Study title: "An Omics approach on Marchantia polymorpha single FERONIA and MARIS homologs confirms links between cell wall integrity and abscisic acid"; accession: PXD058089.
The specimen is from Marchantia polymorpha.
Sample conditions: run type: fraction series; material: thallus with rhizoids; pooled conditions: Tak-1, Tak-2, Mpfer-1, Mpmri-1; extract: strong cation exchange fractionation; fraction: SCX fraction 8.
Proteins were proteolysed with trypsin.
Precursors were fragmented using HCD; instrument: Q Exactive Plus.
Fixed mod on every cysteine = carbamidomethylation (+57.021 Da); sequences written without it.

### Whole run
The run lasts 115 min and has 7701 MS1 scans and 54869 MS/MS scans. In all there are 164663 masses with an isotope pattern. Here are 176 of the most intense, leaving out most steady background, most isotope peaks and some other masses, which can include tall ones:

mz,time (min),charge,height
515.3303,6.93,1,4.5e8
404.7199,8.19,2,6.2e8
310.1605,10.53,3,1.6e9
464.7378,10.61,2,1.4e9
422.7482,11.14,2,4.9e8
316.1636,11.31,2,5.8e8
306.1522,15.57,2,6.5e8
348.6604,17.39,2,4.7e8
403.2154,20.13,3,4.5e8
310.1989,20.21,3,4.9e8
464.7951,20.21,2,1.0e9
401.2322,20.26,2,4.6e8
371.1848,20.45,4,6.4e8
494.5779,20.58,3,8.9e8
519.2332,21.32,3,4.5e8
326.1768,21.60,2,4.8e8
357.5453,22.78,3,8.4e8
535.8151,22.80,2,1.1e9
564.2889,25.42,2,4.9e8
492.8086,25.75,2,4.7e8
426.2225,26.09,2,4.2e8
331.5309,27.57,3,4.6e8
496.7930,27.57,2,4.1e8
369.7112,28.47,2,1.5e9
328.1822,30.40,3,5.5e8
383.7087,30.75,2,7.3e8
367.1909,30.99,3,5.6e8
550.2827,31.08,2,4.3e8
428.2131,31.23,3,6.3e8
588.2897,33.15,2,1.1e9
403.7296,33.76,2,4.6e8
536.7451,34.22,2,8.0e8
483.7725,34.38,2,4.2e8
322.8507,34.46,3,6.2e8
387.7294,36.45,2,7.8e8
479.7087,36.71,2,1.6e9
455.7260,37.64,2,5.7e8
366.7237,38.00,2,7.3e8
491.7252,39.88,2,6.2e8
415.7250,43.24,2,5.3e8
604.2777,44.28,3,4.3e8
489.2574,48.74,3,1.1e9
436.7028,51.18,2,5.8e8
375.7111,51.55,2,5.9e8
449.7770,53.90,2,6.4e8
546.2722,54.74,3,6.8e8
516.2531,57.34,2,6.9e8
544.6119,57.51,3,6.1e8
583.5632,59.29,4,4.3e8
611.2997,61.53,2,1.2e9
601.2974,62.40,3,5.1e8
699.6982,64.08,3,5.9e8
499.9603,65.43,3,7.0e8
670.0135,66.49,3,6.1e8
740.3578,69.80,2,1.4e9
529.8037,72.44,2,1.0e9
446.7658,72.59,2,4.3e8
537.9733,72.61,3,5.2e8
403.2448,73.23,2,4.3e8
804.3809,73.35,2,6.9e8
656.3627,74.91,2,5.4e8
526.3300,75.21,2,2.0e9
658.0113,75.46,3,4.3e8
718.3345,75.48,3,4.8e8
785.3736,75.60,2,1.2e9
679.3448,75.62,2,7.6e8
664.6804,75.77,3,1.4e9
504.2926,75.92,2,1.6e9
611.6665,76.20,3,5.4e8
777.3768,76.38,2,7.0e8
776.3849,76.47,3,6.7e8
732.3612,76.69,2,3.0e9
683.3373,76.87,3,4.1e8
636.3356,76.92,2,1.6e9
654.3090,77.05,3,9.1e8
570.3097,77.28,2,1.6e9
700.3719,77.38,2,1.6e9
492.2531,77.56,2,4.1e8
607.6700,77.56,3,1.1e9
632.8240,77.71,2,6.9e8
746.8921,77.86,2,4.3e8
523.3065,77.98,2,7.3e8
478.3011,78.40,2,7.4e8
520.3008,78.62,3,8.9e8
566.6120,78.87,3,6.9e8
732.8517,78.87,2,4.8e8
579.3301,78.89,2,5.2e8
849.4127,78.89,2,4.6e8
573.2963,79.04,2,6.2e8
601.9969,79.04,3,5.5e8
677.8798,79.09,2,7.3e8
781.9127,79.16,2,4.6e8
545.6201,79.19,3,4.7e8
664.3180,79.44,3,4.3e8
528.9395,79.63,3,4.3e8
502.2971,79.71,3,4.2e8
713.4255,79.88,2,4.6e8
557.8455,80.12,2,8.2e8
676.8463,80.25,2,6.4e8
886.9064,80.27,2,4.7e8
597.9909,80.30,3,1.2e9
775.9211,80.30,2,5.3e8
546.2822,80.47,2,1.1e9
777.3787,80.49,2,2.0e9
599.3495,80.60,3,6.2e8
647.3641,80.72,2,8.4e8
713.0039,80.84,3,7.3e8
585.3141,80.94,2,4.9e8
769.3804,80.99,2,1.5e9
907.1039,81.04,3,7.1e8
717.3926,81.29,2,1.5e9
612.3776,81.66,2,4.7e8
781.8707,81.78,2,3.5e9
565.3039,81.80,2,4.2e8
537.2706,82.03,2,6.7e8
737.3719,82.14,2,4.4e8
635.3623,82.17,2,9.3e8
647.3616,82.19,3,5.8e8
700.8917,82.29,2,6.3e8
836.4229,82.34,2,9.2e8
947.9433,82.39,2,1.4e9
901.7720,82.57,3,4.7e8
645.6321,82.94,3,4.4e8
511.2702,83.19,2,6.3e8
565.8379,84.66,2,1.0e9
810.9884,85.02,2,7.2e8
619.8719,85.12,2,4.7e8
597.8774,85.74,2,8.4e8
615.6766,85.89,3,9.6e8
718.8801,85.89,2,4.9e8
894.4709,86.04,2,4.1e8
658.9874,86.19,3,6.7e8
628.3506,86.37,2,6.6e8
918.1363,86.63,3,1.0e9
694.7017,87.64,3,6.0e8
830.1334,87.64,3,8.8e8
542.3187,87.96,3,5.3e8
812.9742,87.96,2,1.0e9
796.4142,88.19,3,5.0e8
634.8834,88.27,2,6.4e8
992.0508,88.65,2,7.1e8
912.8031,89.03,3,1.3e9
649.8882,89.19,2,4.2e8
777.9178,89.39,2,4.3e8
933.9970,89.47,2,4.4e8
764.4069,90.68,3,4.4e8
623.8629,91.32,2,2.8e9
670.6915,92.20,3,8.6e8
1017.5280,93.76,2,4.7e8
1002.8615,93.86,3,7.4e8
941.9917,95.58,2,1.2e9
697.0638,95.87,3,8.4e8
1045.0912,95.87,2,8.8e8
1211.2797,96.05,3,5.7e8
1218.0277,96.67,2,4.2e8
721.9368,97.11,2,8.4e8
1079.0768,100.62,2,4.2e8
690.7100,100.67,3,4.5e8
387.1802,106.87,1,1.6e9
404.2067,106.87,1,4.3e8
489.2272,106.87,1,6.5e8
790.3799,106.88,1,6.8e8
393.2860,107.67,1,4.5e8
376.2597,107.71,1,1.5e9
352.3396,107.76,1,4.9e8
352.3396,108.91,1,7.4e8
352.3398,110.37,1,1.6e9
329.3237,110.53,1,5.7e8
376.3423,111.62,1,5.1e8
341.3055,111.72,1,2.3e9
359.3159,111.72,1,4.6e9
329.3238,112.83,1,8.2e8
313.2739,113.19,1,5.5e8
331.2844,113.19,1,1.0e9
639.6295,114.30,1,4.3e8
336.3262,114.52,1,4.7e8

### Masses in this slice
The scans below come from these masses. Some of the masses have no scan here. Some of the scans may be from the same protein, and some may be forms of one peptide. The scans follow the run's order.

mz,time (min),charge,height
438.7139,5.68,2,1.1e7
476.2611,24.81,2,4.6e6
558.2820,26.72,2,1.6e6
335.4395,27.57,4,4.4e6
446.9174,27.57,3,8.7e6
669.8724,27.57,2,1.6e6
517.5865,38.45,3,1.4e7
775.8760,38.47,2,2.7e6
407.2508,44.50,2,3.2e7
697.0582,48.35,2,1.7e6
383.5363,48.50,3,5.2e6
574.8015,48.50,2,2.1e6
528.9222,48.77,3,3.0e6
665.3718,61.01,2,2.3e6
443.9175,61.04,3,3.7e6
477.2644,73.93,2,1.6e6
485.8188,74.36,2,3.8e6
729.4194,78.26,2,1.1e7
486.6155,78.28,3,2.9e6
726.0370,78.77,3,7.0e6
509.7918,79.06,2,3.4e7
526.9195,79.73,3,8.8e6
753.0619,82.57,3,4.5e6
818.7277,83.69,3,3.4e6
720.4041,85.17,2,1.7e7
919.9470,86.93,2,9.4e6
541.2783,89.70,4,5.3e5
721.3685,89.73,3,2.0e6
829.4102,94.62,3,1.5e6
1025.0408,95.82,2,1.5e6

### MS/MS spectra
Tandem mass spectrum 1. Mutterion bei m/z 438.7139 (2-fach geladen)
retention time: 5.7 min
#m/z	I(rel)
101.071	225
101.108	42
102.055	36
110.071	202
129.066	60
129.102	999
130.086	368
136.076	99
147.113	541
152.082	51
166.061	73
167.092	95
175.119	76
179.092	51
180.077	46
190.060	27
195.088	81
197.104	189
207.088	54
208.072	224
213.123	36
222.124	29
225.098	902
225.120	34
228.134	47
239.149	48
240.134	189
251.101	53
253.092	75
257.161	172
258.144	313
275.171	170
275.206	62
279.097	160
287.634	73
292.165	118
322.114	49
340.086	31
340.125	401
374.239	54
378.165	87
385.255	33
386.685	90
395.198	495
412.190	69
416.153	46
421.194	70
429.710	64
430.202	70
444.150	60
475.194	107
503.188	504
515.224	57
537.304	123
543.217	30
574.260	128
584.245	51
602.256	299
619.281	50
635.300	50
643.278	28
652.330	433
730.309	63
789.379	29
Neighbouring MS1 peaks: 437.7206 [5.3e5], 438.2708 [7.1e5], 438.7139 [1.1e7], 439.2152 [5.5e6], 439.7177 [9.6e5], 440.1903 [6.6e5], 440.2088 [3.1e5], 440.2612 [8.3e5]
Matches:
1. SHDYVQK (confident, 99%)
Matched peaks:
- immonium Q, 101.071
- immonium K, 101.108
- immonium H, 110.071
- y1-H2O, 129.102
- y1-NH3, 130.086
- immonium Y, 136.076
- y1, 147.113
- a2, 197.104
- b2-H2O, 207.088
- b2, 225.098
- VQ internal, 228.134
- DY-CO internal, 251.101
- HD internal, 253.092
- y2-H2O, 257.161
- y2-NH3, 258.144
- y2, 275.171
- DY internal, 279.097
- b3-H2O, 322.114
- b3, 340.125
- y3, 374.239
- DYV internal, 378.165
- y6-NH3++, 386.685
- y6++, 395.198
- HDY internal, 416.153
- precursor-H2O++, 429.710
- precursor-NH3++, 430.202
- a4, 475.194
- b4, 503.188
- HDYV internal, 515.224
- y4, 537.304
- a5, 574.260
- b5-H2O, 584.245
- b5, 602.256
- y5-NH3, 635.300
- y5, 652.330
- b6, 730.309

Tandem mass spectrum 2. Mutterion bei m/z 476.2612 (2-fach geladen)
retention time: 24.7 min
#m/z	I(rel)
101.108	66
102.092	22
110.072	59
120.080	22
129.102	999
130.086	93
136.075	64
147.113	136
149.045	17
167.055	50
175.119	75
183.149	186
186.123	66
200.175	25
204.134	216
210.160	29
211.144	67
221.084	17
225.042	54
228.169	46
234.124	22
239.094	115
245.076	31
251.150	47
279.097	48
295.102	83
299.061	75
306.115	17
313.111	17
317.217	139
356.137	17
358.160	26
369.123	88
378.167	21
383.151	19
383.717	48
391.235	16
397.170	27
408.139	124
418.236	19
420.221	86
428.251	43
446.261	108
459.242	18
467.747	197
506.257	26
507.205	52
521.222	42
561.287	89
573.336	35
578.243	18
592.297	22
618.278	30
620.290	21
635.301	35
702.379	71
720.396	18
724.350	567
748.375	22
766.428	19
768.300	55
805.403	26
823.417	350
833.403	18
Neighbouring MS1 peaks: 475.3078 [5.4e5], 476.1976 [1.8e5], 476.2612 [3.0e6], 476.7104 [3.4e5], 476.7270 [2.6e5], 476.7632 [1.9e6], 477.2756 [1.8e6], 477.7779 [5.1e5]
Matches:
1. KVYDELGK (confident, 99%)
Matched peaks:
- a1, 101.108
- y1-H2O, 129.102
- y1-NH3, 130.086
- immonium Y, 136.075
- y1, 147.113
- y2-H2O, 186.123
- a2, 200.175
- y2, 204.134
- b2-H2O, 210.160
- b2-NH3, 211.144
- b2, 228.169
- DE internal, 245.076
- YD internal, 279.097
- y3, 317.217
- DEL internal, 358.160
- VYD internal, 378.167
- b3, 391.235
- YDE internal, 408.139
- y4-H2O, 428.251
- y4, 446.261
- precursor-NH3++, 467.747
- b4, 506.257
- VYDE internal, 507.205
- YDEL internal, 521.222
- y5, 561.287
- b5-NH3, 618.278
- b5, 635.301
- y6, 724.350
- b7, 805.403
- y7, 823.417

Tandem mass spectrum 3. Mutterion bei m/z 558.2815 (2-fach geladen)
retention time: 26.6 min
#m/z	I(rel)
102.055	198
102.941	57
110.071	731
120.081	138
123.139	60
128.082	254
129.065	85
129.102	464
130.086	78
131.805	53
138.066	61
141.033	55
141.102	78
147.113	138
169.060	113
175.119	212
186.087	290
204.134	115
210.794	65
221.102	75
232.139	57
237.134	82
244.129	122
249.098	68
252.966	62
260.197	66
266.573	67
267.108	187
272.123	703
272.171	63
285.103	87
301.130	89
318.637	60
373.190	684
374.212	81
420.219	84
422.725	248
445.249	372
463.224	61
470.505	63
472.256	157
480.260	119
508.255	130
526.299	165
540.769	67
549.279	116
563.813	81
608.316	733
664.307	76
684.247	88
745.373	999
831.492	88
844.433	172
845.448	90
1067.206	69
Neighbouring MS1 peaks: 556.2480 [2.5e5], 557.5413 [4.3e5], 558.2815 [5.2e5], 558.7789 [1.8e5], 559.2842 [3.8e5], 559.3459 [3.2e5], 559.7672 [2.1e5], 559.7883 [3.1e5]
Matches:
1. GDVVHYAAQR (confident, 99%)
Matched peaks:
- immonium H, 110.071
- y1, 175.119
- VH internal, 237.134
- a3, 244.129
- b3, 272.123
- HY internal, 301.130
- y6++, 373.190
- y3, 374.212
- y7++, 422.725
- y4, 445.249
- y8++, 472.256
- b5, 508.255
- precursor-H2O++, 549.279
- y5, 608.316
- y6, 745.373
- y7, 844.433

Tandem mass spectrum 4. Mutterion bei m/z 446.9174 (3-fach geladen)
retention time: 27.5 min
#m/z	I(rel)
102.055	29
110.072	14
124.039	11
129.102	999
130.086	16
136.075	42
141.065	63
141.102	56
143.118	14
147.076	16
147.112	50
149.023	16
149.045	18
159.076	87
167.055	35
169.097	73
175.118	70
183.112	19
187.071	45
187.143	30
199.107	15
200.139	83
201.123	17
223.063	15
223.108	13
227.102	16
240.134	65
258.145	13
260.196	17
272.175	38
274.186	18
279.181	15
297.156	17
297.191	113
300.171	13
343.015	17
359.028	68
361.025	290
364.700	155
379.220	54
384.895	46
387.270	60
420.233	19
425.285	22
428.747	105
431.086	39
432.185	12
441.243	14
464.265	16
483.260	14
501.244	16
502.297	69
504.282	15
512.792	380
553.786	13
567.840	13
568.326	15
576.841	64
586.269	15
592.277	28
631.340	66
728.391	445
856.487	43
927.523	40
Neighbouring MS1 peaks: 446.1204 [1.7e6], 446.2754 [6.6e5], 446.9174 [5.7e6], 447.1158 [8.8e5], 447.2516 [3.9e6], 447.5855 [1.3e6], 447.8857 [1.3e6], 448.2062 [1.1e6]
Matches:
1. GEKPAKPEDLVR (confident, 99%)
Matched peaks:
- immonium E, 102.055
- PA-CO internal, 141.102
- a2, 159.076
- PA internal, 169.097
- y1, 175.118
- b2, 187.071
- PE-CO internal, 199.107
- AK internal, 200.139
- PE internal, 227.102
- EK-H2O internal, 240.134
- EK internal, 258.145
- y2, 274.186
- b3-H2O, 297.156
- KPA internal, 297.191
- y6++, 364.700
- y10+++, 384.895
- y3, 387.270
- y7-NH3++, 420.233
- KPAK internal, 425.285
- y7++, 428.747
- precursor-NH3+++, 441.243
- y8++, 464.265
- y4, 502.297
- y9-NH3++, 504.282
- y9++, 512.792
- y10-H2O++, 567.840
- y10-NH3++, 568.326
- y10++, 576.841
- y5, 631.340
- y6, 728.391
- y7, 856.487
- y8, 927.523

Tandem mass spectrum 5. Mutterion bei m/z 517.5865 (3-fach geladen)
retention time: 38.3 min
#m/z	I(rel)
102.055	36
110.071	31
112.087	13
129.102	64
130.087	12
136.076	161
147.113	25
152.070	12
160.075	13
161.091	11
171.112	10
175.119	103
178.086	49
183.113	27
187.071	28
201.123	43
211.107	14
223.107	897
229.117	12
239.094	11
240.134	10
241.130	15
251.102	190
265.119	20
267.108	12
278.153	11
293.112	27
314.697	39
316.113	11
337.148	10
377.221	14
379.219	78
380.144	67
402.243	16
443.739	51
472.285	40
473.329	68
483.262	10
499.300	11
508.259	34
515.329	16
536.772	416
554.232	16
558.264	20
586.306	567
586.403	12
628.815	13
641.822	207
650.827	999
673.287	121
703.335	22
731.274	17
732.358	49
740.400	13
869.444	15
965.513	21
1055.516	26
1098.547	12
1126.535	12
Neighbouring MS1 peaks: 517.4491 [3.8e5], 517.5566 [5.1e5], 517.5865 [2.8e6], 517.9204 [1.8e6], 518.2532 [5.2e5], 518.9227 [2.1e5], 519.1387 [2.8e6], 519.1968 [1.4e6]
Matches:
1. SYEVGEEERPTVR (confident, 99%)
Matched peaks:
- immonium E, 102.055
- immonium R-NH3, 112.087
- immonium Y, 136.076
- y1, 175.119
- TV-H2O internal, 183.113
- GE internal, 187.071
- TV internal, 201.123
- EV-H2O internal, 211.107
- a2, 223.107
- EV internal, 229.117
- b2, 251.102
- YE-CO internal, 265.119
- YE internal, 293.112
- y5++, 314.697
- GEE internal, 316.113
- y6++, 379.219
- b3, 380.144
- y7++, 443.739
- y4, 472.285
- y8++, 508.259
- y9++, 536.772
- y10++, 586.306
- y11-H2O++, 641.822
- y11++, 650.827
- y12++, 732.358
- y6-NH3, 740.400
- y7-NH3, 869.444
- y9-NH3, 1055.516

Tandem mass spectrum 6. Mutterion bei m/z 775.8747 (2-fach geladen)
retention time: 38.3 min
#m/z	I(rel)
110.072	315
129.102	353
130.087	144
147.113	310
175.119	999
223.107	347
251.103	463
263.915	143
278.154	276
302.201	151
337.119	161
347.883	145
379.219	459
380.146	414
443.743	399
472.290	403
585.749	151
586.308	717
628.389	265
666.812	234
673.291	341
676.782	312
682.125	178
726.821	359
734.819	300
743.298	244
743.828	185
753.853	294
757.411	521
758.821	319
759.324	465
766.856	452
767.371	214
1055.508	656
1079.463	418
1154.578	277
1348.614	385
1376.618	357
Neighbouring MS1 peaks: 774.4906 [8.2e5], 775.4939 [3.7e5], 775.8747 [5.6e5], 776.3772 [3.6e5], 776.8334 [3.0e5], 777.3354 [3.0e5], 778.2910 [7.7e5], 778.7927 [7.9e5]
Same neutral mass as scan 5, at another charge and at about the same time. Recurring here: that scan's b2, b3, y1, y4, y6++, y7++ and y10++.
Matches:
1. SYEVGEEERPTVR (confident, 99%)
Matched peaks:
- y1, 175.119
- a2, 223.107
- b2, 251.103
- y6++, 379.219
- b3, 380.146
- y7++, 443.743
- y4, 472.290
- y10++, 586.308
- y5, 628.389
- precursor-NH3++, 767.371
- y9-NH3, 1055.508
- b9, 1079.463
- y10-NH3, 1154.578

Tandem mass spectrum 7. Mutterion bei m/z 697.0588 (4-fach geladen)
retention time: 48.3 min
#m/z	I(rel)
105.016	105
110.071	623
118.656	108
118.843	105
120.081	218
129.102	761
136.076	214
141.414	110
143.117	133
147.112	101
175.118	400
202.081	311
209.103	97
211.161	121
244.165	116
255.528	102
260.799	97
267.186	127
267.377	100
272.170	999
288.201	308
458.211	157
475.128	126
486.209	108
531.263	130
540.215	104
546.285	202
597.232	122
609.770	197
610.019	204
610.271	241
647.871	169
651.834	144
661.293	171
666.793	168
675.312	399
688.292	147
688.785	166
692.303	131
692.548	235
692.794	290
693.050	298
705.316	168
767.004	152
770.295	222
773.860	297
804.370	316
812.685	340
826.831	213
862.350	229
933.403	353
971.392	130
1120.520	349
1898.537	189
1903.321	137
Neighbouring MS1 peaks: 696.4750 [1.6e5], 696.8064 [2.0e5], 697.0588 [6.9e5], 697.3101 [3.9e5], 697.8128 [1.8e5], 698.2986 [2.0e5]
Matches:
1. SNFHANGGSDNHDEGLAKEEEEELR via the M+1 peak (confident, 99%)
Matched peaks:
- immonium H, 110.071
- immonium F, 120.081
- y1, 175.118
- b2, 202.081
- HA internal, 209.103
- y2, 288.201
- y7-H2O++, 458.211
- b4, 486.209
- y8++, 531.263
- b5-NH3, 540.215
- y4, 546.285
- y22++++, 609.770
- y22++++ isotope, 610.019
- y22++++ 2nd isotope, 610.271
- y11++, 651.834
- precursor-H2O++++, 692.303
- precursor-NH3++++, 692.548
- precursor-NH3++++ isotope, 692.794
- precursor-NH3++++ 2nd isotope, 693.050
- y19+++, 705.316
- y21+++, 767.004
- b15++, 770.295
- y13++, 773.860
- y6, 804.370
- y22+++, 812.685
- b16++, 826.831
- b17++, 862.350
- y7, 933.403

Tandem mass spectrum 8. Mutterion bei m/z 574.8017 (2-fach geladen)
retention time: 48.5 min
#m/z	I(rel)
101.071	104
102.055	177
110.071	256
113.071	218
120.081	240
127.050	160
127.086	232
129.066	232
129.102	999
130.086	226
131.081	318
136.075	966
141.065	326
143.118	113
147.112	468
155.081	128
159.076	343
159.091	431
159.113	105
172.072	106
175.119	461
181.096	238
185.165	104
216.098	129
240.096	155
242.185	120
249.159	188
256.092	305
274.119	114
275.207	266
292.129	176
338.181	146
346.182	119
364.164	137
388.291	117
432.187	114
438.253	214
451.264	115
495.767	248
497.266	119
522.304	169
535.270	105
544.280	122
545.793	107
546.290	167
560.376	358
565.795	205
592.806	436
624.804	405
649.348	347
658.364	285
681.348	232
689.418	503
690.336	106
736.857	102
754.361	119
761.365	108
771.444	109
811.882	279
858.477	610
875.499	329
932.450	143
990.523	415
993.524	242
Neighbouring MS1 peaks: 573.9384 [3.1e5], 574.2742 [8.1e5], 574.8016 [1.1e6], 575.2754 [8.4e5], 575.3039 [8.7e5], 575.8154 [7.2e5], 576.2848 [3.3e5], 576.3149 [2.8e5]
Matches:
1. GTDWETALKK (confident, 99%)
Matched peaks:
- immonium E, 102.055
- y1-H2O, 129.102
- y1-NH3, 130.086
- a2, 131.081
- b2-H2O, 141.065
- y1, 147.112
- b2, 159.076
- immonium W, 159.091
- b3-H2O, 256.092
- y2, 275.207
- y3, 388.291
- y7++, 438.253
- y8++, 495.767
- y9++, 546.290
- y5, 560.376
- precursor-H2O++, 565.795
- y6, 689.418
- y7-NH3, 858.477
- y7, 875.499
- y8, 990.523

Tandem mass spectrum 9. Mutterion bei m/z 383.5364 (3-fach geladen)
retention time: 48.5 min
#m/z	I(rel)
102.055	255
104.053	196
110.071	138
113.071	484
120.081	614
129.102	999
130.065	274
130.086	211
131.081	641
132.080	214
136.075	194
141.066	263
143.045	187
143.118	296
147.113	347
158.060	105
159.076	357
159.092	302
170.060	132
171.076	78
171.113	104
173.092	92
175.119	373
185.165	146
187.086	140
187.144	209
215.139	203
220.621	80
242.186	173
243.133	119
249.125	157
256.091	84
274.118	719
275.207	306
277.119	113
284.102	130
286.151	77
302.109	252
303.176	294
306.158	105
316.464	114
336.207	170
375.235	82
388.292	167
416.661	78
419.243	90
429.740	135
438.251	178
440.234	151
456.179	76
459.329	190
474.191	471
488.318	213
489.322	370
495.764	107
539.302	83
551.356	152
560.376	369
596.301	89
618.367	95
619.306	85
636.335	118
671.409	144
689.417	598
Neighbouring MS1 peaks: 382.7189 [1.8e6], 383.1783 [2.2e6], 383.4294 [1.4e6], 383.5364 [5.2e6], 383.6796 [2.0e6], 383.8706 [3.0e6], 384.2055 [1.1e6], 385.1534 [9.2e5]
The same neutral mass as scan 8, in a different charge state and at about the same time. Shared peaks include scan 8's b2, y1, y2, y3, y5, y6, y7++ and y8++.
Matches:
1. GTDWETALKK (confident, 99%)
Matched peaks:
- immonium E, 102.055
- y1-H2O, 129.102
- y1-NH3, 130.086
- a2, 131.081
- b2-H2O, 141.066
- y1, 147.113
- b2, 159.076
- immonium W, 159.092
- b3-H2O, 256.091
- y2, 275.207
- y6-H2O++, 336.207
- y3, 388.292
- y7-NH3++, 429.740
- y7++, 438.251
- y4, 459.329
- y8++, 495.764
- y5, 560.376
- y6-H2O, 671.409
- y6, 689.417

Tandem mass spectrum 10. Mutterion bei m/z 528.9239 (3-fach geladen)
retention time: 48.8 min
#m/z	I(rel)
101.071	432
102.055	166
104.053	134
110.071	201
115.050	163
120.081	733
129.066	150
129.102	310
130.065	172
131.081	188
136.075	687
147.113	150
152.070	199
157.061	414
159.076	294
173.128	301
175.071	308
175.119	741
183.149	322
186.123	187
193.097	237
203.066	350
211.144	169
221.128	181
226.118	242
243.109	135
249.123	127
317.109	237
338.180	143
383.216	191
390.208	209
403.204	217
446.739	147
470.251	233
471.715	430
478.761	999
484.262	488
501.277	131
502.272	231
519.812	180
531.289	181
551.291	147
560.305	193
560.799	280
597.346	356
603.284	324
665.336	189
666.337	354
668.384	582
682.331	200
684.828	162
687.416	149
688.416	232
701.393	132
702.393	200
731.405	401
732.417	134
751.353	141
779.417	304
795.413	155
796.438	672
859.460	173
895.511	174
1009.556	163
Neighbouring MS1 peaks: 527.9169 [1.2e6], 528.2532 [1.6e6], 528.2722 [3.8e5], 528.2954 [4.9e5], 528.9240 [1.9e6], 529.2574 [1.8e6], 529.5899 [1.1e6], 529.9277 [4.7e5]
Matches:
1. SDNMQNVQALTHAR (confident, 99%)
Matched peaks:
- immonium Q, 101.071
- immonium M, 104.053
- immonium H, 110.071
- a2, 175.071
- y1, 175.119
- b2, 203.066
- b3, 317.109
- y3, 383.216
- y7-NH3++, 390.208
- y4, 484.262
- y10-H2O++, 560.305
- y10-NH3++, 560.799
- y5, 597.346
- y6, 668.384
- y7-NH3, 779.417
- y7, 796.438
- y8, 895.511
- y9, 1009.556

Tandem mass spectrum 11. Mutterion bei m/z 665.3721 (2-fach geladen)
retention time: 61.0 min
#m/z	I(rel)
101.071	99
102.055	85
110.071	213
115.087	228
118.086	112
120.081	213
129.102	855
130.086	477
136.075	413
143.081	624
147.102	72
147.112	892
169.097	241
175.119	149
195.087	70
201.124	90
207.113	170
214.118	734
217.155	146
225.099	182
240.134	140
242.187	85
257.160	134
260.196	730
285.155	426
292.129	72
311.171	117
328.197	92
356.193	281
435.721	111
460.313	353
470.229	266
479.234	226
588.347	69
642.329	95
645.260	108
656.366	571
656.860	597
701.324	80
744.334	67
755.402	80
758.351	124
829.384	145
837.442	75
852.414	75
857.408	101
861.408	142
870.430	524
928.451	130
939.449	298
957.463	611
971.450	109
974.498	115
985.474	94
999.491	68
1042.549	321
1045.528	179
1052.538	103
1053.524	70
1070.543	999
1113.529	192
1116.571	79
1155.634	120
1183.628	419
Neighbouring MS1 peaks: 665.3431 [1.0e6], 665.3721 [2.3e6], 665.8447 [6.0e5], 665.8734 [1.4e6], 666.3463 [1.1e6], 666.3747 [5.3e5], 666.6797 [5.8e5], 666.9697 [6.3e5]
Matches:
1. QRVEELDSIIK (confident, 99%)
Matched peaks:
- a1, 101.071
- immonium E, 102.055
- y1-H2O, 129.102
- y1-NH3, 130.086
- y1, 147.112
- SI internal, 201.124
- y2-H2O, 242.187
- y2, 260.196
- b7++, 435.721
- y4, 460.313
- b8-H2O++, 470.229
- b8++, 479.234
- precursor-H2O++, 656.366
- precursor-NH3++, 656.860
- b6, 755.402
- b7-H2O, 852.414
- b7, 870.430
- b8-H2O, 939.449
- b8, 957.463
- a9, 1042.549
- b9-H2O, 1052.538
- b9-NH3, 1053.524
- b9, 1070.543
- a10, 1155.634
- b10, 1183.628
Likely co-fragmented peptide: AAAAAISEHYQVV, charge 2, m/z 665.34; its peaks: y1 118.086, b2 143.081, b3 214.118, y2 217.155, b4 285.155, b5 356.193, y7 861.408, y8 974.498, b10 985.474, y9 1045.528, b11 1113.529, y10 1116.571

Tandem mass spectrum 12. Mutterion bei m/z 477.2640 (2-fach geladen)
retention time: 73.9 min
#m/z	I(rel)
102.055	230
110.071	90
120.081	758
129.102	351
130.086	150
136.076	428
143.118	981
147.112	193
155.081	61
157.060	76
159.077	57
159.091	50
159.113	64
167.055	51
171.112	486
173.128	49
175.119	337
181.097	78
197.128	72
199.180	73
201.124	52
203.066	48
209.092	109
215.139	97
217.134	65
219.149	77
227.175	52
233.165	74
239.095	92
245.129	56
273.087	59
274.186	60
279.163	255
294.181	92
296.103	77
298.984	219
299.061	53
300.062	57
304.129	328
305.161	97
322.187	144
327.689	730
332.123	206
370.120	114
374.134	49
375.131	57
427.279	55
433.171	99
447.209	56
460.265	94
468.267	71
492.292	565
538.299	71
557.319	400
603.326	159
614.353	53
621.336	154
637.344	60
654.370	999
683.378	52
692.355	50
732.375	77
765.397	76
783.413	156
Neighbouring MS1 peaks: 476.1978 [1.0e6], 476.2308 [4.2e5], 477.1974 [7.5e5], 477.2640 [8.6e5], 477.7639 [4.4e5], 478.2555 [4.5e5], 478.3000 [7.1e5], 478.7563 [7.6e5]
Matches:
1. GLEPPWVR (confident, 99%)
Matched peaks:
- immonium E, 102.055
- a2, 143.118
- immonium W, 159.091
- b2, 171.112
- y1, 175.119
- y2, 274.186
- y4++, 279.163
- y5++, 327.689
- y3, 460.265
- y4, 557.319
- y5-NH3, 637.344
- y5, 654.370
- y6-H2O, 765.397
- y6, 783.413

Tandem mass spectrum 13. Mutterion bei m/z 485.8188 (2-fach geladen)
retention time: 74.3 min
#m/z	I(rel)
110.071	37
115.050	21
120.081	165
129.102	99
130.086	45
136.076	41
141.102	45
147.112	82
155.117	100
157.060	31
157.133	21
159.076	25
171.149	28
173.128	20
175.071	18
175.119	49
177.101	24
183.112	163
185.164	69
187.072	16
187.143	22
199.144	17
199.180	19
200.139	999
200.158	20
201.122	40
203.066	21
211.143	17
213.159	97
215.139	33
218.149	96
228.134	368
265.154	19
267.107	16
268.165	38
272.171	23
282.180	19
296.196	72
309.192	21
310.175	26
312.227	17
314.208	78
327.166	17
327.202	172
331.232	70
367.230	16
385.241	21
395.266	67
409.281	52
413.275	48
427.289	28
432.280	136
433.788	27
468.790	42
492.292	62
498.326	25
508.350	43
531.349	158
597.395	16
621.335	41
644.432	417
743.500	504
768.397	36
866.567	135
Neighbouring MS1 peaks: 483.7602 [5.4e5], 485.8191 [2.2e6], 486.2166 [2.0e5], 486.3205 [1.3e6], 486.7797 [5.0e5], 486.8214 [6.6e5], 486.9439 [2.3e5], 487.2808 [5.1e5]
Matches:
1. NLVLVTIAK (confident, 99%)
Matched peaks:
- y1-H2O, 129.102
- y1-NH3, 130.086
- y1, 147.112
- LV-CO internal, 185.164
- TI-CO internal, 187.143
- a2, 200.139
- y2-NH3, 201.122
- LV internal, 213.159
- TI internal, 215.139
- y2, 218.149
- b2, 228.134
- b3-H2O, 309.192
- b3-NH3, 310.175
- VLV internal, 312.227
- y3-NH3, 314.208
- b3, 327.202
- y3, 331.232
- VTIA internal, 385.241
- VLVT internal, 413.275
- LVTI internal, 427.289
- y4, 432.280
- y5, 531.349
- y6, 644.432
- y7, 743.500

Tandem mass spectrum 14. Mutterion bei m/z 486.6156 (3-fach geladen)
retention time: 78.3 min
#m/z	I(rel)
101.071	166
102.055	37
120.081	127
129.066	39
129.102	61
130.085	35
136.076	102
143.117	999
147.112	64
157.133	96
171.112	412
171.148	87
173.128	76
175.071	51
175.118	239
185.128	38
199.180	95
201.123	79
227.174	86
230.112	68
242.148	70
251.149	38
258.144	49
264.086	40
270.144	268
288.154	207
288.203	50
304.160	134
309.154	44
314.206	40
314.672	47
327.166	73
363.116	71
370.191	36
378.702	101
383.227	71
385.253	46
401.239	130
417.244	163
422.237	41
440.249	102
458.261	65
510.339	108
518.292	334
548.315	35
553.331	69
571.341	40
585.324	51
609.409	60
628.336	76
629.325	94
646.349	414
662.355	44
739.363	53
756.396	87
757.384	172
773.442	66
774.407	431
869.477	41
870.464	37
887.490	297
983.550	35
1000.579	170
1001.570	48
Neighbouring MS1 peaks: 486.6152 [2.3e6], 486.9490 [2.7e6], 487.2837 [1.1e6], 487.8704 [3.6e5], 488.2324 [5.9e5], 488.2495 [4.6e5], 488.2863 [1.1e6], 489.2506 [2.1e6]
Matches:
1. AVSSILLQQTIER (confident, 99%)
Matched peaks:
- immonium Q, 101.071
- immonium E, 102.055
- a2, 143.117
- b2, 171.112
- SI-CO internal, 173.128
- SS internal, 175.071
- y1, 175.118
- IL-CO internal, 199.180
- SI internal, 201.123
- IL internal, 227.174
- QT internal, 230.112
- LQ internal, 242.148
- b3, 258.144
- SSI-H2O internal, 270.144
- SSI internal, 288.154
- y2, 304.160
- SIL internal, 314.206
- y5-H2O++, 314.672
- b4-H2O, 327.166
- y6-H2O++, 378.702
- SSIL internal, 401.239
- y3, 417.244
- b5-H2O, 440.249
- b5, 458.261
- y4, 518.292
- b6-H2O, 553.331
- b6, 571.341
- y5-H2O, 628.336
- y5-NH3, 629.325
- y5, 646.349
- y6-H2O, 756.396
- y6-NH3, 757.384
- y6, 774.407
- y7-H2O, 869.477
- y7-NH3, 870.464
- y7, 887.490
- y8-NH3, 983.550
- y8, 1000.579

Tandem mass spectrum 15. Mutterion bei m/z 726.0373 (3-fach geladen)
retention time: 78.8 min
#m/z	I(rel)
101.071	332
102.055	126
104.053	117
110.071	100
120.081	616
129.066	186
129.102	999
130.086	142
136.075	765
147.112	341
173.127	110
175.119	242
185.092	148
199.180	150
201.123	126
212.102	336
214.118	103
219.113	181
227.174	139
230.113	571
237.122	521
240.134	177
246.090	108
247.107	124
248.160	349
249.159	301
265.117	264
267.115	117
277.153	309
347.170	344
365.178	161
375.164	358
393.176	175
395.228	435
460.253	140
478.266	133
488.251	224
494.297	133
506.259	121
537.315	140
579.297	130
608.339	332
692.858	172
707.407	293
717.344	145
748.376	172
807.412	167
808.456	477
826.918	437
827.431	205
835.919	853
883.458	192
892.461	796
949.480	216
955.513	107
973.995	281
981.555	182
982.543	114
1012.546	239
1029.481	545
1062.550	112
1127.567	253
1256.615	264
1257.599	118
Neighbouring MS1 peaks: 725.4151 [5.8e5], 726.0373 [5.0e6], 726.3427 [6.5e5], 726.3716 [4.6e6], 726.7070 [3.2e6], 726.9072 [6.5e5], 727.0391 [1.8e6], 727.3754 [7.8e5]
Matches:
1. GATYLGTQKEDGFTVNVFTK (confident, 99%)
Matched peaks:
- a2, 101.071
- immonium E, 102.055
- immonium F, 120.081
- b2, 129.066
- y1-H2O, 129.102
- y1-NH3, 130.086
- immonium Y, 136.075
- y1, 147.112
- TV-CO internal, 173.127
- TV internal, 201.123
- b3-H2O, 212.102
- VN internal, 214.118
- b3, 230.113
- TY-CO internal, 237.122
- TY-H2O internal, 247.107
- y2, 248.160
- YL-CO internal, 249.159
- TY internal, 265.117
- YL internal, 277.153
- a4, 365.178
- b4-H2O, 375.164
- b4, 393.176
- y3, 395.228
- VNVF internal, 460.253
- y8++, 478.266
- b5-H2O, 488.251
- y4, 494.297
- b5, 506.259
- y5, 608.339
- y12++, 692.858
- y6, 707.407
- y13-NH3++, 748.376
- y14++, 807.412
- y7, 808.456
- y15-H2O++, 826.918
- y15++, 835.919
- y16-H2O++, 883.458
- y16++, 892.461
- y17++, 973.995
- y9, 1012.546
- y10, 1127.567
- y11, 1256.615

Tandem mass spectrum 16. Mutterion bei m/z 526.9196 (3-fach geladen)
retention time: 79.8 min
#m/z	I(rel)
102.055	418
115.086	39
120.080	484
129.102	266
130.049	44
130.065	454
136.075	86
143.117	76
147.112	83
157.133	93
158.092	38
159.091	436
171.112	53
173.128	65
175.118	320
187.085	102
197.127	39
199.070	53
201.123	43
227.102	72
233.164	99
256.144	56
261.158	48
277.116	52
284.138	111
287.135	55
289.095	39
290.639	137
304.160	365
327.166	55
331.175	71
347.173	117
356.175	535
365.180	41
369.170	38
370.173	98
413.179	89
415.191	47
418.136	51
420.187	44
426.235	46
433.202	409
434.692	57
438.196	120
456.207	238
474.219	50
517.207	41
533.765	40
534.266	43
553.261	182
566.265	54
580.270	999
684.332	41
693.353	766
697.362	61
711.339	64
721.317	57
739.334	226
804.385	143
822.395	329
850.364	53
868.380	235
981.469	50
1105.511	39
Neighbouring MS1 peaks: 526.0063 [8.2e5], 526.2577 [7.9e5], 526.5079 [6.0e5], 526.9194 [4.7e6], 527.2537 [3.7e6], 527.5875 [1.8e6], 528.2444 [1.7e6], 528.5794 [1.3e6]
Matches:
1. ESKEPWELFEER (confident, 99%)
Matched peaks:
- a1, 102.055
- immonium F, 120.080
- y1-NH3, 158.092
- immonium W, 159.091
- y1, 175.118
- b2-H2O, 199.070
- EP internal, 227.102
- LF-CO internal, 233.164
- PW-CO internal, 256.144
- LF internal, 261.158
- FE internal, 277.116
- PW internal, 284.138
- y2-NH3, 287.135
- y4++, 290.639
- y2, 304.160
- b3-H2O, 327.166
- b6-H2O++, 370.173
- EPW internal, 413.179
- y3-H2O, 415.191
- y3, 433.202
- b7-H2O++, 434.692
- b4-H2O, 456.207
- b4, 474.219
- y8++, 553.261
- y4, 580.270
- y5, 693.353
- b6-H2O, 739.334
- y6-H2O, 804.385
- y6, 822.395
- b7-H2O, 868.380
- b8-H2O, 981.469

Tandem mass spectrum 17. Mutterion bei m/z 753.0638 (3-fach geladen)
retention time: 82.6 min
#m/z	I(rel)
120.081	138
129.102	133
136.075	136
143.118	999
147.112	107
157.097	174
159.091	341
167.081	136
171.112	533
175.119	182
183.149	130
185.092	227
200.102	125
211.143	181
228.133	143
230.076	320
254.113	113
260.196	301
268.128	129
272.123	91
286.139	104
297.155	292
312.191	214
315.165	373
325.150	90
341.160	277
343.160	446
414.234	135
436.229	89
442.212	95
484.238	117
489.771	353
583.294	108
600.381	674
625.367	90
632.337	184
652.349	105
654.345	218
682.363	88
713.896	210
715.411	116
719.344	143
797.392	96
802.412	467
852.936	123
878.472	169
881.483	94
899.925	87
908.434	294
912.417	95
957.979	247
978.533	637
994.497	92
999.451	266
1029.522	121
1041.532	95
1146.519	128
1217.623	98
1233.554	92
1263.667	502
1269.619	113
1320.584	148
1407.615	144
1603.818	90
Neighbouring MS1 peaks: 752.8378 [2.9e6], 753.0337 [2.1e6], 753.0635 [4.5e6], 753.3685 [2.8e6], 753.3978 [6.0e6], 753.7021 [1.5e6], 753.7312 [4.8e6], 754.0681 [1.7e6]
Matches:
1. GIGDPLTPGWPSTPGAQHLDLK (probable, 90%)
Matched peaks:
- y1-H2O, 129.102
- a2, 143.118
- y1, 147.112
- PS-CO internal, 157.097
- immonium W, 159.091
- PS-H2O internal, 167.081
- b2, 171.112
- PL-CO internal, 183.149
- PS internal, 185.092
- AQ internal, 200.102
- PL internal, 211.143
- b3, 228.133
- y2, 260.196
- IGD internal, 286.139
- PLT internal, 312.191
- a4, 315.165
- b4-H2O, 325.150
- PGW internal, 341.160
- b4, 343.160
- y9++, 489.771
- y5, 625.367
- y12++, 632.337
- b7, 654.345
- y15++, 802.412
- y16++, 852.936
- y8, 881.483
- y9, 978.533
- b10, 994.497
- y12, 1263.667
- y15, 1603.818

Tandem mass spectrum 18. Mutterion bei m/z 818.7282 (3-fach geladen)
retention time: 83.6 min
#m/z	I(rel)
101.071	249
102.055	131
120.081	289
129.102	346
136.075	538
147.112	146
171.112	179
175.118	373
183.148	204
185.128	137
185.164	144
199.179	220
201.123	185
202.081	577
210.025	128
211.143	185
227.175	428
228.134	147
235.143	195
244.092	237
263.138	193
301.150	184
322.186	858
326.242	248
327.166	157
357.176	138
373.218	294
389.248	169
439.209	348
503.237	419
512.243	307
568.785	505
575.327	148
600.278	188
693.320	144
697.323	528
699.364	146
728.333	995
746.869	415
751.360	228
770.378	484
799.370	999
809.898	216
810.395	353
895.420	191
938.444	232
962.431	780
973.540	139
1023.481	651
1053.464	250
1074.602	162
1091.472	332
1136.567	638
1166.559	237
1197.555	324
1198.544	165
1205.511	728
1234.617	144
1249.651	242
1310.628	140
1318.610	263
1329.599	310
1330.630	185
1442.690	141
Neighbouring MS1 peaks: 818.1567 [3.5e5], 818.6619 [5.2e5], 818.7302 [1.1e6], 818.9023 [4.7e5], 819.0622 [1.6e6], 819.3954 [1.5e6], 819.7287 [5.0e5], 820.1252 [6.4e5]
Matches:
1. KGDPQGNPTQIINEYAGAYDFR (confident, 99%)
Matched peaks:
- immonium Q, 101.071
- immonium E, 102.055
- immonium F, 120.081
- immonium Y, 136.075
- y1, 175.118
- II-CO internal, 199.179
- II internal, 227.175
- IN internal, 228.134
- NE internal, 244.092
- b3, 301.150
- y2, 322.186
- PTQ internal, 327.166
- INE internal, 357.176
- b9-H2O++, 439.209
- b10-H2O++, 503.237
- b10++, 512.243
- b11++, 568.785
- y4, 600.278
- b7, 697.323
- y6, 728.333
- b14++, 746.869
- y7, 799.370
- b9, 895.420
- y8, 962.431
- b10, 1023.481
- y9, 1091.472
- b11, 1136.567
- y10, 1205.511
- b12, 1249.651
- y11, 1318.610

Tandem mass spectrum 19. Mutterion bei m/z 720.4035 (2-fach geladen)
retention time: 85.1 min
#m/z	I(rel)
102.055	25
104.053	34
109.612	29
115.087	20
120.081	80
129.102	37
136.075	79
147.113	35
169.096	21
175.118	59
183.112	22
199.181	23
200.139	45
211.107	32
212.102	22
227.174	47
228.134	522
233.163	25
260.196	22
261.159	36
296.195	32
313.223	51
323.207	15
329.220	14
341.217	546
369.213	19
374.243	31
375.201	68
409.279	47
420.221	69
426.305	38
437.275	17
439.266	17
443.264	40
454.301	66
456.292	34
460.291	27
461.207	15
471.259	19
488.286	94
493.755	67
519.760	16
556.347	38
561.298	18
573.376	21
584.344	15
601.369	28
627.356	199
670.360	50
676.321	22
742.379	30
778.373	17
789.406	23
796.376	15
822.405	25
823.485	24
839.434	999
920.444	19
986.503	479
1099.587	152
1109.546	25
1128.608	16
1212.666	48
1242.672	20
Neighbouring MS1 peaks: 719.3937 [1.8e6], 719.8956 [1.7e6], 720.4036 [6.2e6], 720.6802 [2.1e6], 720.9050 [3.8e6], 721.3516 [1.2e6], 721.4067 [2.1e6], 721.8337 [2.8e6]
Matches:
1. INLLFPDGNPALR (confident, 99%)
Matched peaks:
- immonium F, 120.081
- PA internal, 169.096
- y1, 175.118
- LL-CO internal, 199.181
- a2, 200.139
- b2-NH3, 211.107
- NP internal, 212.102
- LL internal, 227.174
- b2, 228.134
- LF-CO internal, 233.163
- LF internal, 261.159
- a3, 313.223
- b3-H2O, 323.207
- b3, 341.217
- LLF internal, 374.243
- y8++, 420.221
- a4, 426.305
- b4-NH3, 437.275
- y4-NH3, 439.266
- b4, 454.301
- y4, 456.292
- NLLF internal, 488.286
- y9++, 493.755
- a5, 573.376
- b5-NH3, 584.344
- b5, 601.369
- y6, 627.356
- y7, 742.379
- y8-NH3, 822.405
- y8, 839.434
- y9, 986.503
- y10, 1099.587
- y11, 1212.666

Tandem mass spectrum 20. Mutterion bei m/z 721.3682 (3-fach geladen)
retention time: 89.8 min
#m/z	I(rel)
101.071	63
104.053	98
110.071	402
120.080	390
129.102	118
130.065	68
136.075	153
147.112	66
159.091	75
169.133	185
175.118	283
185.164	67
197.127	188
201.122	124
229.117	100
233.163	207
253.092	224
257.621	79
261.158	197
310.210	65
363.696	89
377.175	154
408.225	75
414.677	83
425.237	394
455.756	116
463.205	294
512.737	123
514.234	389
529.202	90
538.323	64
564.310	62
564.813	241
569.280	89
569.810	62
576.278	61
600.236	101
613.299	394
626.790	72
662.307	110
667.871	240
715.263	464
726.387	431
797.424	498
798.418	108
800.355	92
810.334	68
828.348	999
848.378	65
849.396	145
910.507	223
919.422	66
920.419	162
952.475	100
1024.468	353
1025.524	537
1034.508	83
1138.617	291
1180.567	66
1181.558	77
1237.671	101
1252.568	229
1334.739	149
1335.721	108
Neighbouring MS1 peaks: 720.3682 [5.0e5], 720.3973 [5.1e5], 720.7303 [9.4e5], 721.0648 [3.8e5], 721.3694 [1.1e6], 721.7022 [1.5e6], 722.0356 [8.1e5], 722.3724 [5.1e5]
Matches:
1. HDEFADLPVIDLALVHSDR (confident, 99%)
Matched peaks:
- immonium H, 110.071
- immonium F, 120.080
- PV-CO internal, 169.133
- y1, 175.118
- PV internal, 197.127
- DL-CO internal, 201.122
- DL internal, 229.117
- b2, 253.092
- y4++, 257.621
- LPV internal, 310.210
- y6++, 363.696
- y3, 377.175
- b7++, 414.677
- DLPV internal, 425.237
- y8++, 455.756
- b8++, 463.205
- b9++, 512.737
- y4, 514.234
- b4, 529.202
- PVIDL internal, 538.323
- b10++, 569.280
- y10++, 569.810
- b5, 600.236
- y5, 613.299
- b11++, 626.790
- y12++, 667.871
- b6, 715.263
- y6, 726.387
- y7, 797.424
- a7, 800.355
- b7-H2O, 810.334
- b7, 828.348
- y8, 910.507
- b9, 1024.468
- y9, 1025.524
- y10, 1138.617
- y11, 1237.671
- b11, 1252.568
- y12, 1334.739

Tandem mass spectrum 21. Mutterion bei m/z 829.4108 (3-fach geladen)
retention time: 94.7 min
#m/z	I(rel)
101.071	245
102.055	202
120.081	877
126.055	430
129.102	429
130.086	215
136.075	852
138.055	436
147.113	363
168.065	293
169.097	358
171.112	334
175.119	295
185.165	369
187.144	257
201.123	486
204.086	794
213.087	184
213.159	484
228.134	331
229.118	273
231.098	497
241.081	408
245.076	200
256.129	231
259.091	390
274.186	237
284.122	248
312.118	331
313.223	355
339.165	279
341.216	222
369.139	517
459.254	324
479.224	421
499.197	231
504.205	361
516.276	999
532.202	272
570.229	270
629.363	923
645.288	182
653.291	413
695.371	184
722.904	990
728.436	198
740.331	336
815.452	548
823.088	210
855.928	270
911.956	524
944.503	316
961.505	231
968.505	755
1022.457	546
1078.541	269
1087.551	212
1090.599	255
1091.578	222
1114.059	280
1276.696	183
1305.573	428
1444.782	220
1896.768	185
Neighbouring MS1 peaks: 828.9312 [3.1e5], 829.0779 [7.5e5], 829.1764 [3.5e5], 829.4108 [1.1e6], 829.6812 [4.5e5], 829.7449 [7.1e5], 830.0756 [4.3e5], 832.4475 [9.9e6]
Matches:
1. EEAGYLLDKLDM[Oxidation]FESVLGPAGSK via the M+1 peak (confident, 99%)
Matched peaks:
- a1, 102.055
- immonium F, 120.081
- y1-H2O, 129.102
- y1-NH3, 130.086
- immonium Y, 136.075
- y1, 147.113
- PA internal, 169.097
- LG internal, 171.112
- VL-CO internal, 185.165
- LD-CO internal, 201.123
- VL internal, 213.159
- LD internal, 229.118
- a2, 231.098
- b2-H2O, 241.081
- b2, 259.091
- b3-H2O, 312.118
- b4-H2O, 369.139
- y5, 459.254
- y6, 516.276
- b5-H2O, 532.202
- y7, 629.363
- b6-H2O, 645.288
- y8, 728.436
- y9, 815.452
- precursor-H2O+++, 823.088
- y17++, 911.956
- y10, 944.503
- y18++, 968.505
- y20++, 1078.541
- y11, 1091.578
- y21++, 1114.059

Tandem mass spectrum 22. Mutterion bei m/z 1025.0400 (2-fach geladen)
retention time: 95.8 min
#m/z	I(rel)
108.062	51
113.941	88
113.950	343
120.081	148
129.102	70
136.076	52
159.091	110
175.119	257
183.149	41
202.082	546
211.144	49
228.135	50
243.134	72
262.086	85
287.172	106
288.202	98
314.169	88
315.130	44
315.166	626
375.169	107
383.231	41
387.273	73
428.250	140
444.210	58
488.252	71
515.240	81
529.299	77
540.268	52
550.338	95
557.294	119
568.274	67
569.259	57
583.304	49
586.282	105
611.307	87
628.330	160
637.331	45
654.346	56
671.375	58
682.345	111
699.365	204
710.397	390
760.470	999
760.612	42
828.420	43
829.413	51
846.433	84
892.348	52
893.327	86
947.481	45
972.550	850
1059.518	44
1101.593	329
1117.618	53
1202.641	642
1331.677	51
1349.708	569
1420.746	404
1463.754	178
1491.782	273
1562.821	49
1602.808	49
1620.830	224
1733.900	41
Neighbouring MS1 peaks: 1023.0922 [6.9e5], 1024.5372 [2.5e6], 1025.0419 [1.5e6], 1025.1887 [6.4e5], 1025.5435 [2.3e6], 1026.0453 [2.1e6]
Matches:
1. SNIIEAAFTEPDPIYVLR via the M+1 peak (confident, 99%)
Matched peaks:
- immonium F, 120.081
- immonium Y, 136.076
- y1, 175.119
- PI-CO internal, 183.149
- b2, 202.082
- PI internal, 211.144
- NI internal, 228.135
- IE internal, 243.134
- a3, 287.172
- y2, 288.202
- IEA internal, 314.169
- b3, 315.166
- y3, 387.273
- b4, 428.250
- a5, 529.299
- b5-NH3, 540.268
- y4, 550.338
- b5, 557.294
- b6-NH3, 611.307
- b6, 628.330
- a7, 671.375
- b7-NH3, 682.345
- b7, 699.365
- y6, 760.470
- b8-H2O, 828.420
- b8-NH3, 829.413
- b8, 846.433
- b9, 947.481
- y8, 972.550
- y9, 1101.593
- y10, 1202.641
- y11, 1349.708
- y12, 1420.746
- y13, 1491.782
- y14-H2O, 1602.808
- y14, 1620.830
- y15, 1733.900

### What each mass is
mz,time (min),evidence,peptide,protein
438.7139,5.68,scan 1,SHDYVQK,Signal recognition particle subunit SRP68 (A0AAF6AQ81)
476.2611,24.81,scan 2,KVYDELGK,Signal recognition particle subunit SRP68 (A0AAF6AQ81)
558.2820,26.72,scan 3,GDVVHYAAQR,Peptidase M28 domain-containing protein (A0A176W6Q3)
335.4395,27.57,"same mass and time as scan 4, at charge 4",GEKPAKPEDLVR,Signal recognition particle subunit SRP68 (A0AAF6AQ81)
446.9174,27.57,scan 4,GEKPAKPEDLVR,Signal recognition particle subunit SRP68 (A0AAF6AQ81)
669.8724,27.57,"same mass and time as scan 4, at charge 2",GEKPAKPEDLVR,Signal recognition particle subunit SRP68 (A0AAF6AQ81)
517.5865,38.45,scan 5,SYEVGEEERPTVR,Fe2OG dioxygenase domain-containing protein (A0AAF6AP35)
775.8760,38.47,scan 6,SYEVGEEERPTVR,Fe2OG dioxygenase domain-containing protein (A0AAF6AP35)
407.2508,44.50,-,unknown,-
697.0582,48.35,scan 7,SNFHANGGSDNHDEGLAKEEEEELR via the M+1 peak,RNA uridylyltransferase (A0A176VSR3)
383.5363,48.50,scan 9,GTDWETALKK,Signal recognition particle subunit SRP68 (A0AAF6AQ81)
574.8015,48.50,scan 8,GTDWETALKK,Signal recognition particle subunit SRP68 (A0AAF6AQ81)
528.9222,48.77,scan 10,SDNMQNVQALTHAR,RNA uridylyltransferase (A0A176VSR3)
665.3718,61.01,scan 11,QRVEELDSIIK,Signal recognition particle subunit SRP68 (A0AAF6AQ81)
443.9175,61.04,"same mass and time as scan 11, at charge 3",QRVEELDSIIK,Signal recognition particle subunit SRP68 (A0AAF6AQ81)
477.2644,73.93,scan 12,GLEPPWVR,CCR4-NOT transcription complex subunit 11 (A0A176VSG1)
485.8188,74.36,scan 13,NLVLVTIAK,Signal recognition particle subunit SRP68 (A0AAF6AQ81)
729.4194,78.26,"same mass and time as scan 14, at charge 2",AVSSILLQQTIER,Signal recognition particle subunit SRP68 (A0AAF6AQ81)
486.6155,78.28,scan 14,AVSSILLQQTIER,Signal recognition particle subunit SRP68 (A0AAF6AQ81)
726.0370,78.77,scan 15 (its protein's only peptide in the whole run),GATYLGTQKEDGFTVNVFTK,Uncharacterized protein (A0AAF6B0Q8) (rests on one peptide)
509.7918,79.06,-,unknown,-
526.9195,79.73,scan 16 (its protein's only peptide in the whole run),ESKEPWELFEER,CRM domain-containing protein (A0AAF6AXZ3) (rests on one peptide)
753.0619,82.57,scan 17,GIGDPLTPGWPSTPGAQHLDLK,Peptidase M28 domain-containing protein (A0A176W6Q3)
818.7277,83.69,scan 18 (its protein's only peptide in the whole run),KGDPQGNPTQIINEYAGAYDFR,ABC transporter domain-containing protein (A0A176VC73) (rests on one peptide)
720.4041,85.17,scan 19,INLLFPDGNPALR,Fe2OG dioxygenase domain-containing protein (A0AAF6AP35)
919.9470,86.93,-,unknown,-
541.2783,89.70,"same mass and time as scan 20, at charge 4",HDEFADLPVIDLALVHSDR,Fe2OG dioxygenase domain-containing protein (A0AAF6AP35)
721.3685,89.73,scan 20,HDEFADLPVIDLALVHSDR,Fe2OG dioxygenase domain-containing protein (A0AAF6AP35)
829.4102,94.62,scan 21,EEAGYLLDKLDM[Oxidation]FESVLGPAGSK via the M+1 peak,Signal recognition particle subunit SRP68 (A0AAF6AQ81)
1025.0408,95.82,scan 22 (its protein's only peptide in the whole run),SNIIEAAFTEPDPIYVLR via the M+1 peak,ABC transporter domain-containing protein (A0A176VC73) (rests on one peptide)

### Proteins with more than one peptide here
- Scans 1, 2, 4, 8, 9, 11, 13, 14 and 21: 8 peptides of Signal recognition particle subunit SRP68 (Mp_1g14730, A0AAF6AQ81). These scans cover residues 161-170, 176-183, 195-205, 337-358, 373-384, 502-508 and 523-545 of its 601 residues.
- Scans 3 and 17: 2 peptides of Peptidase M28 domain-containing protein (AXG93_1617s1330, A0A176W6Q3). These scans cover residues 243-252 and 294-315 of its 768 residues.
- Scans 5, 6, 19 and 20: 3 peptides of Fe2OG dioxygenase domain-containing protein (Mp_1g11700, A0AAF6AP35). These scans cover residues 100-131 and 218-230 of its 432 residues.
- Scans 7 and 10: 2 peptides of RNA uridylyltransferase (AXG93_1633s1070, A0A176VSR3). These scans cover residues 722-746 and 895-908 of its 1134 residues.
- Scans 18 and 22: 2 peptides of ABC transporter domain-containing protein (AXG93_2376s1090, A0A176VC73). These scans cover residues 178-195 and 246-267 of its 944 residues.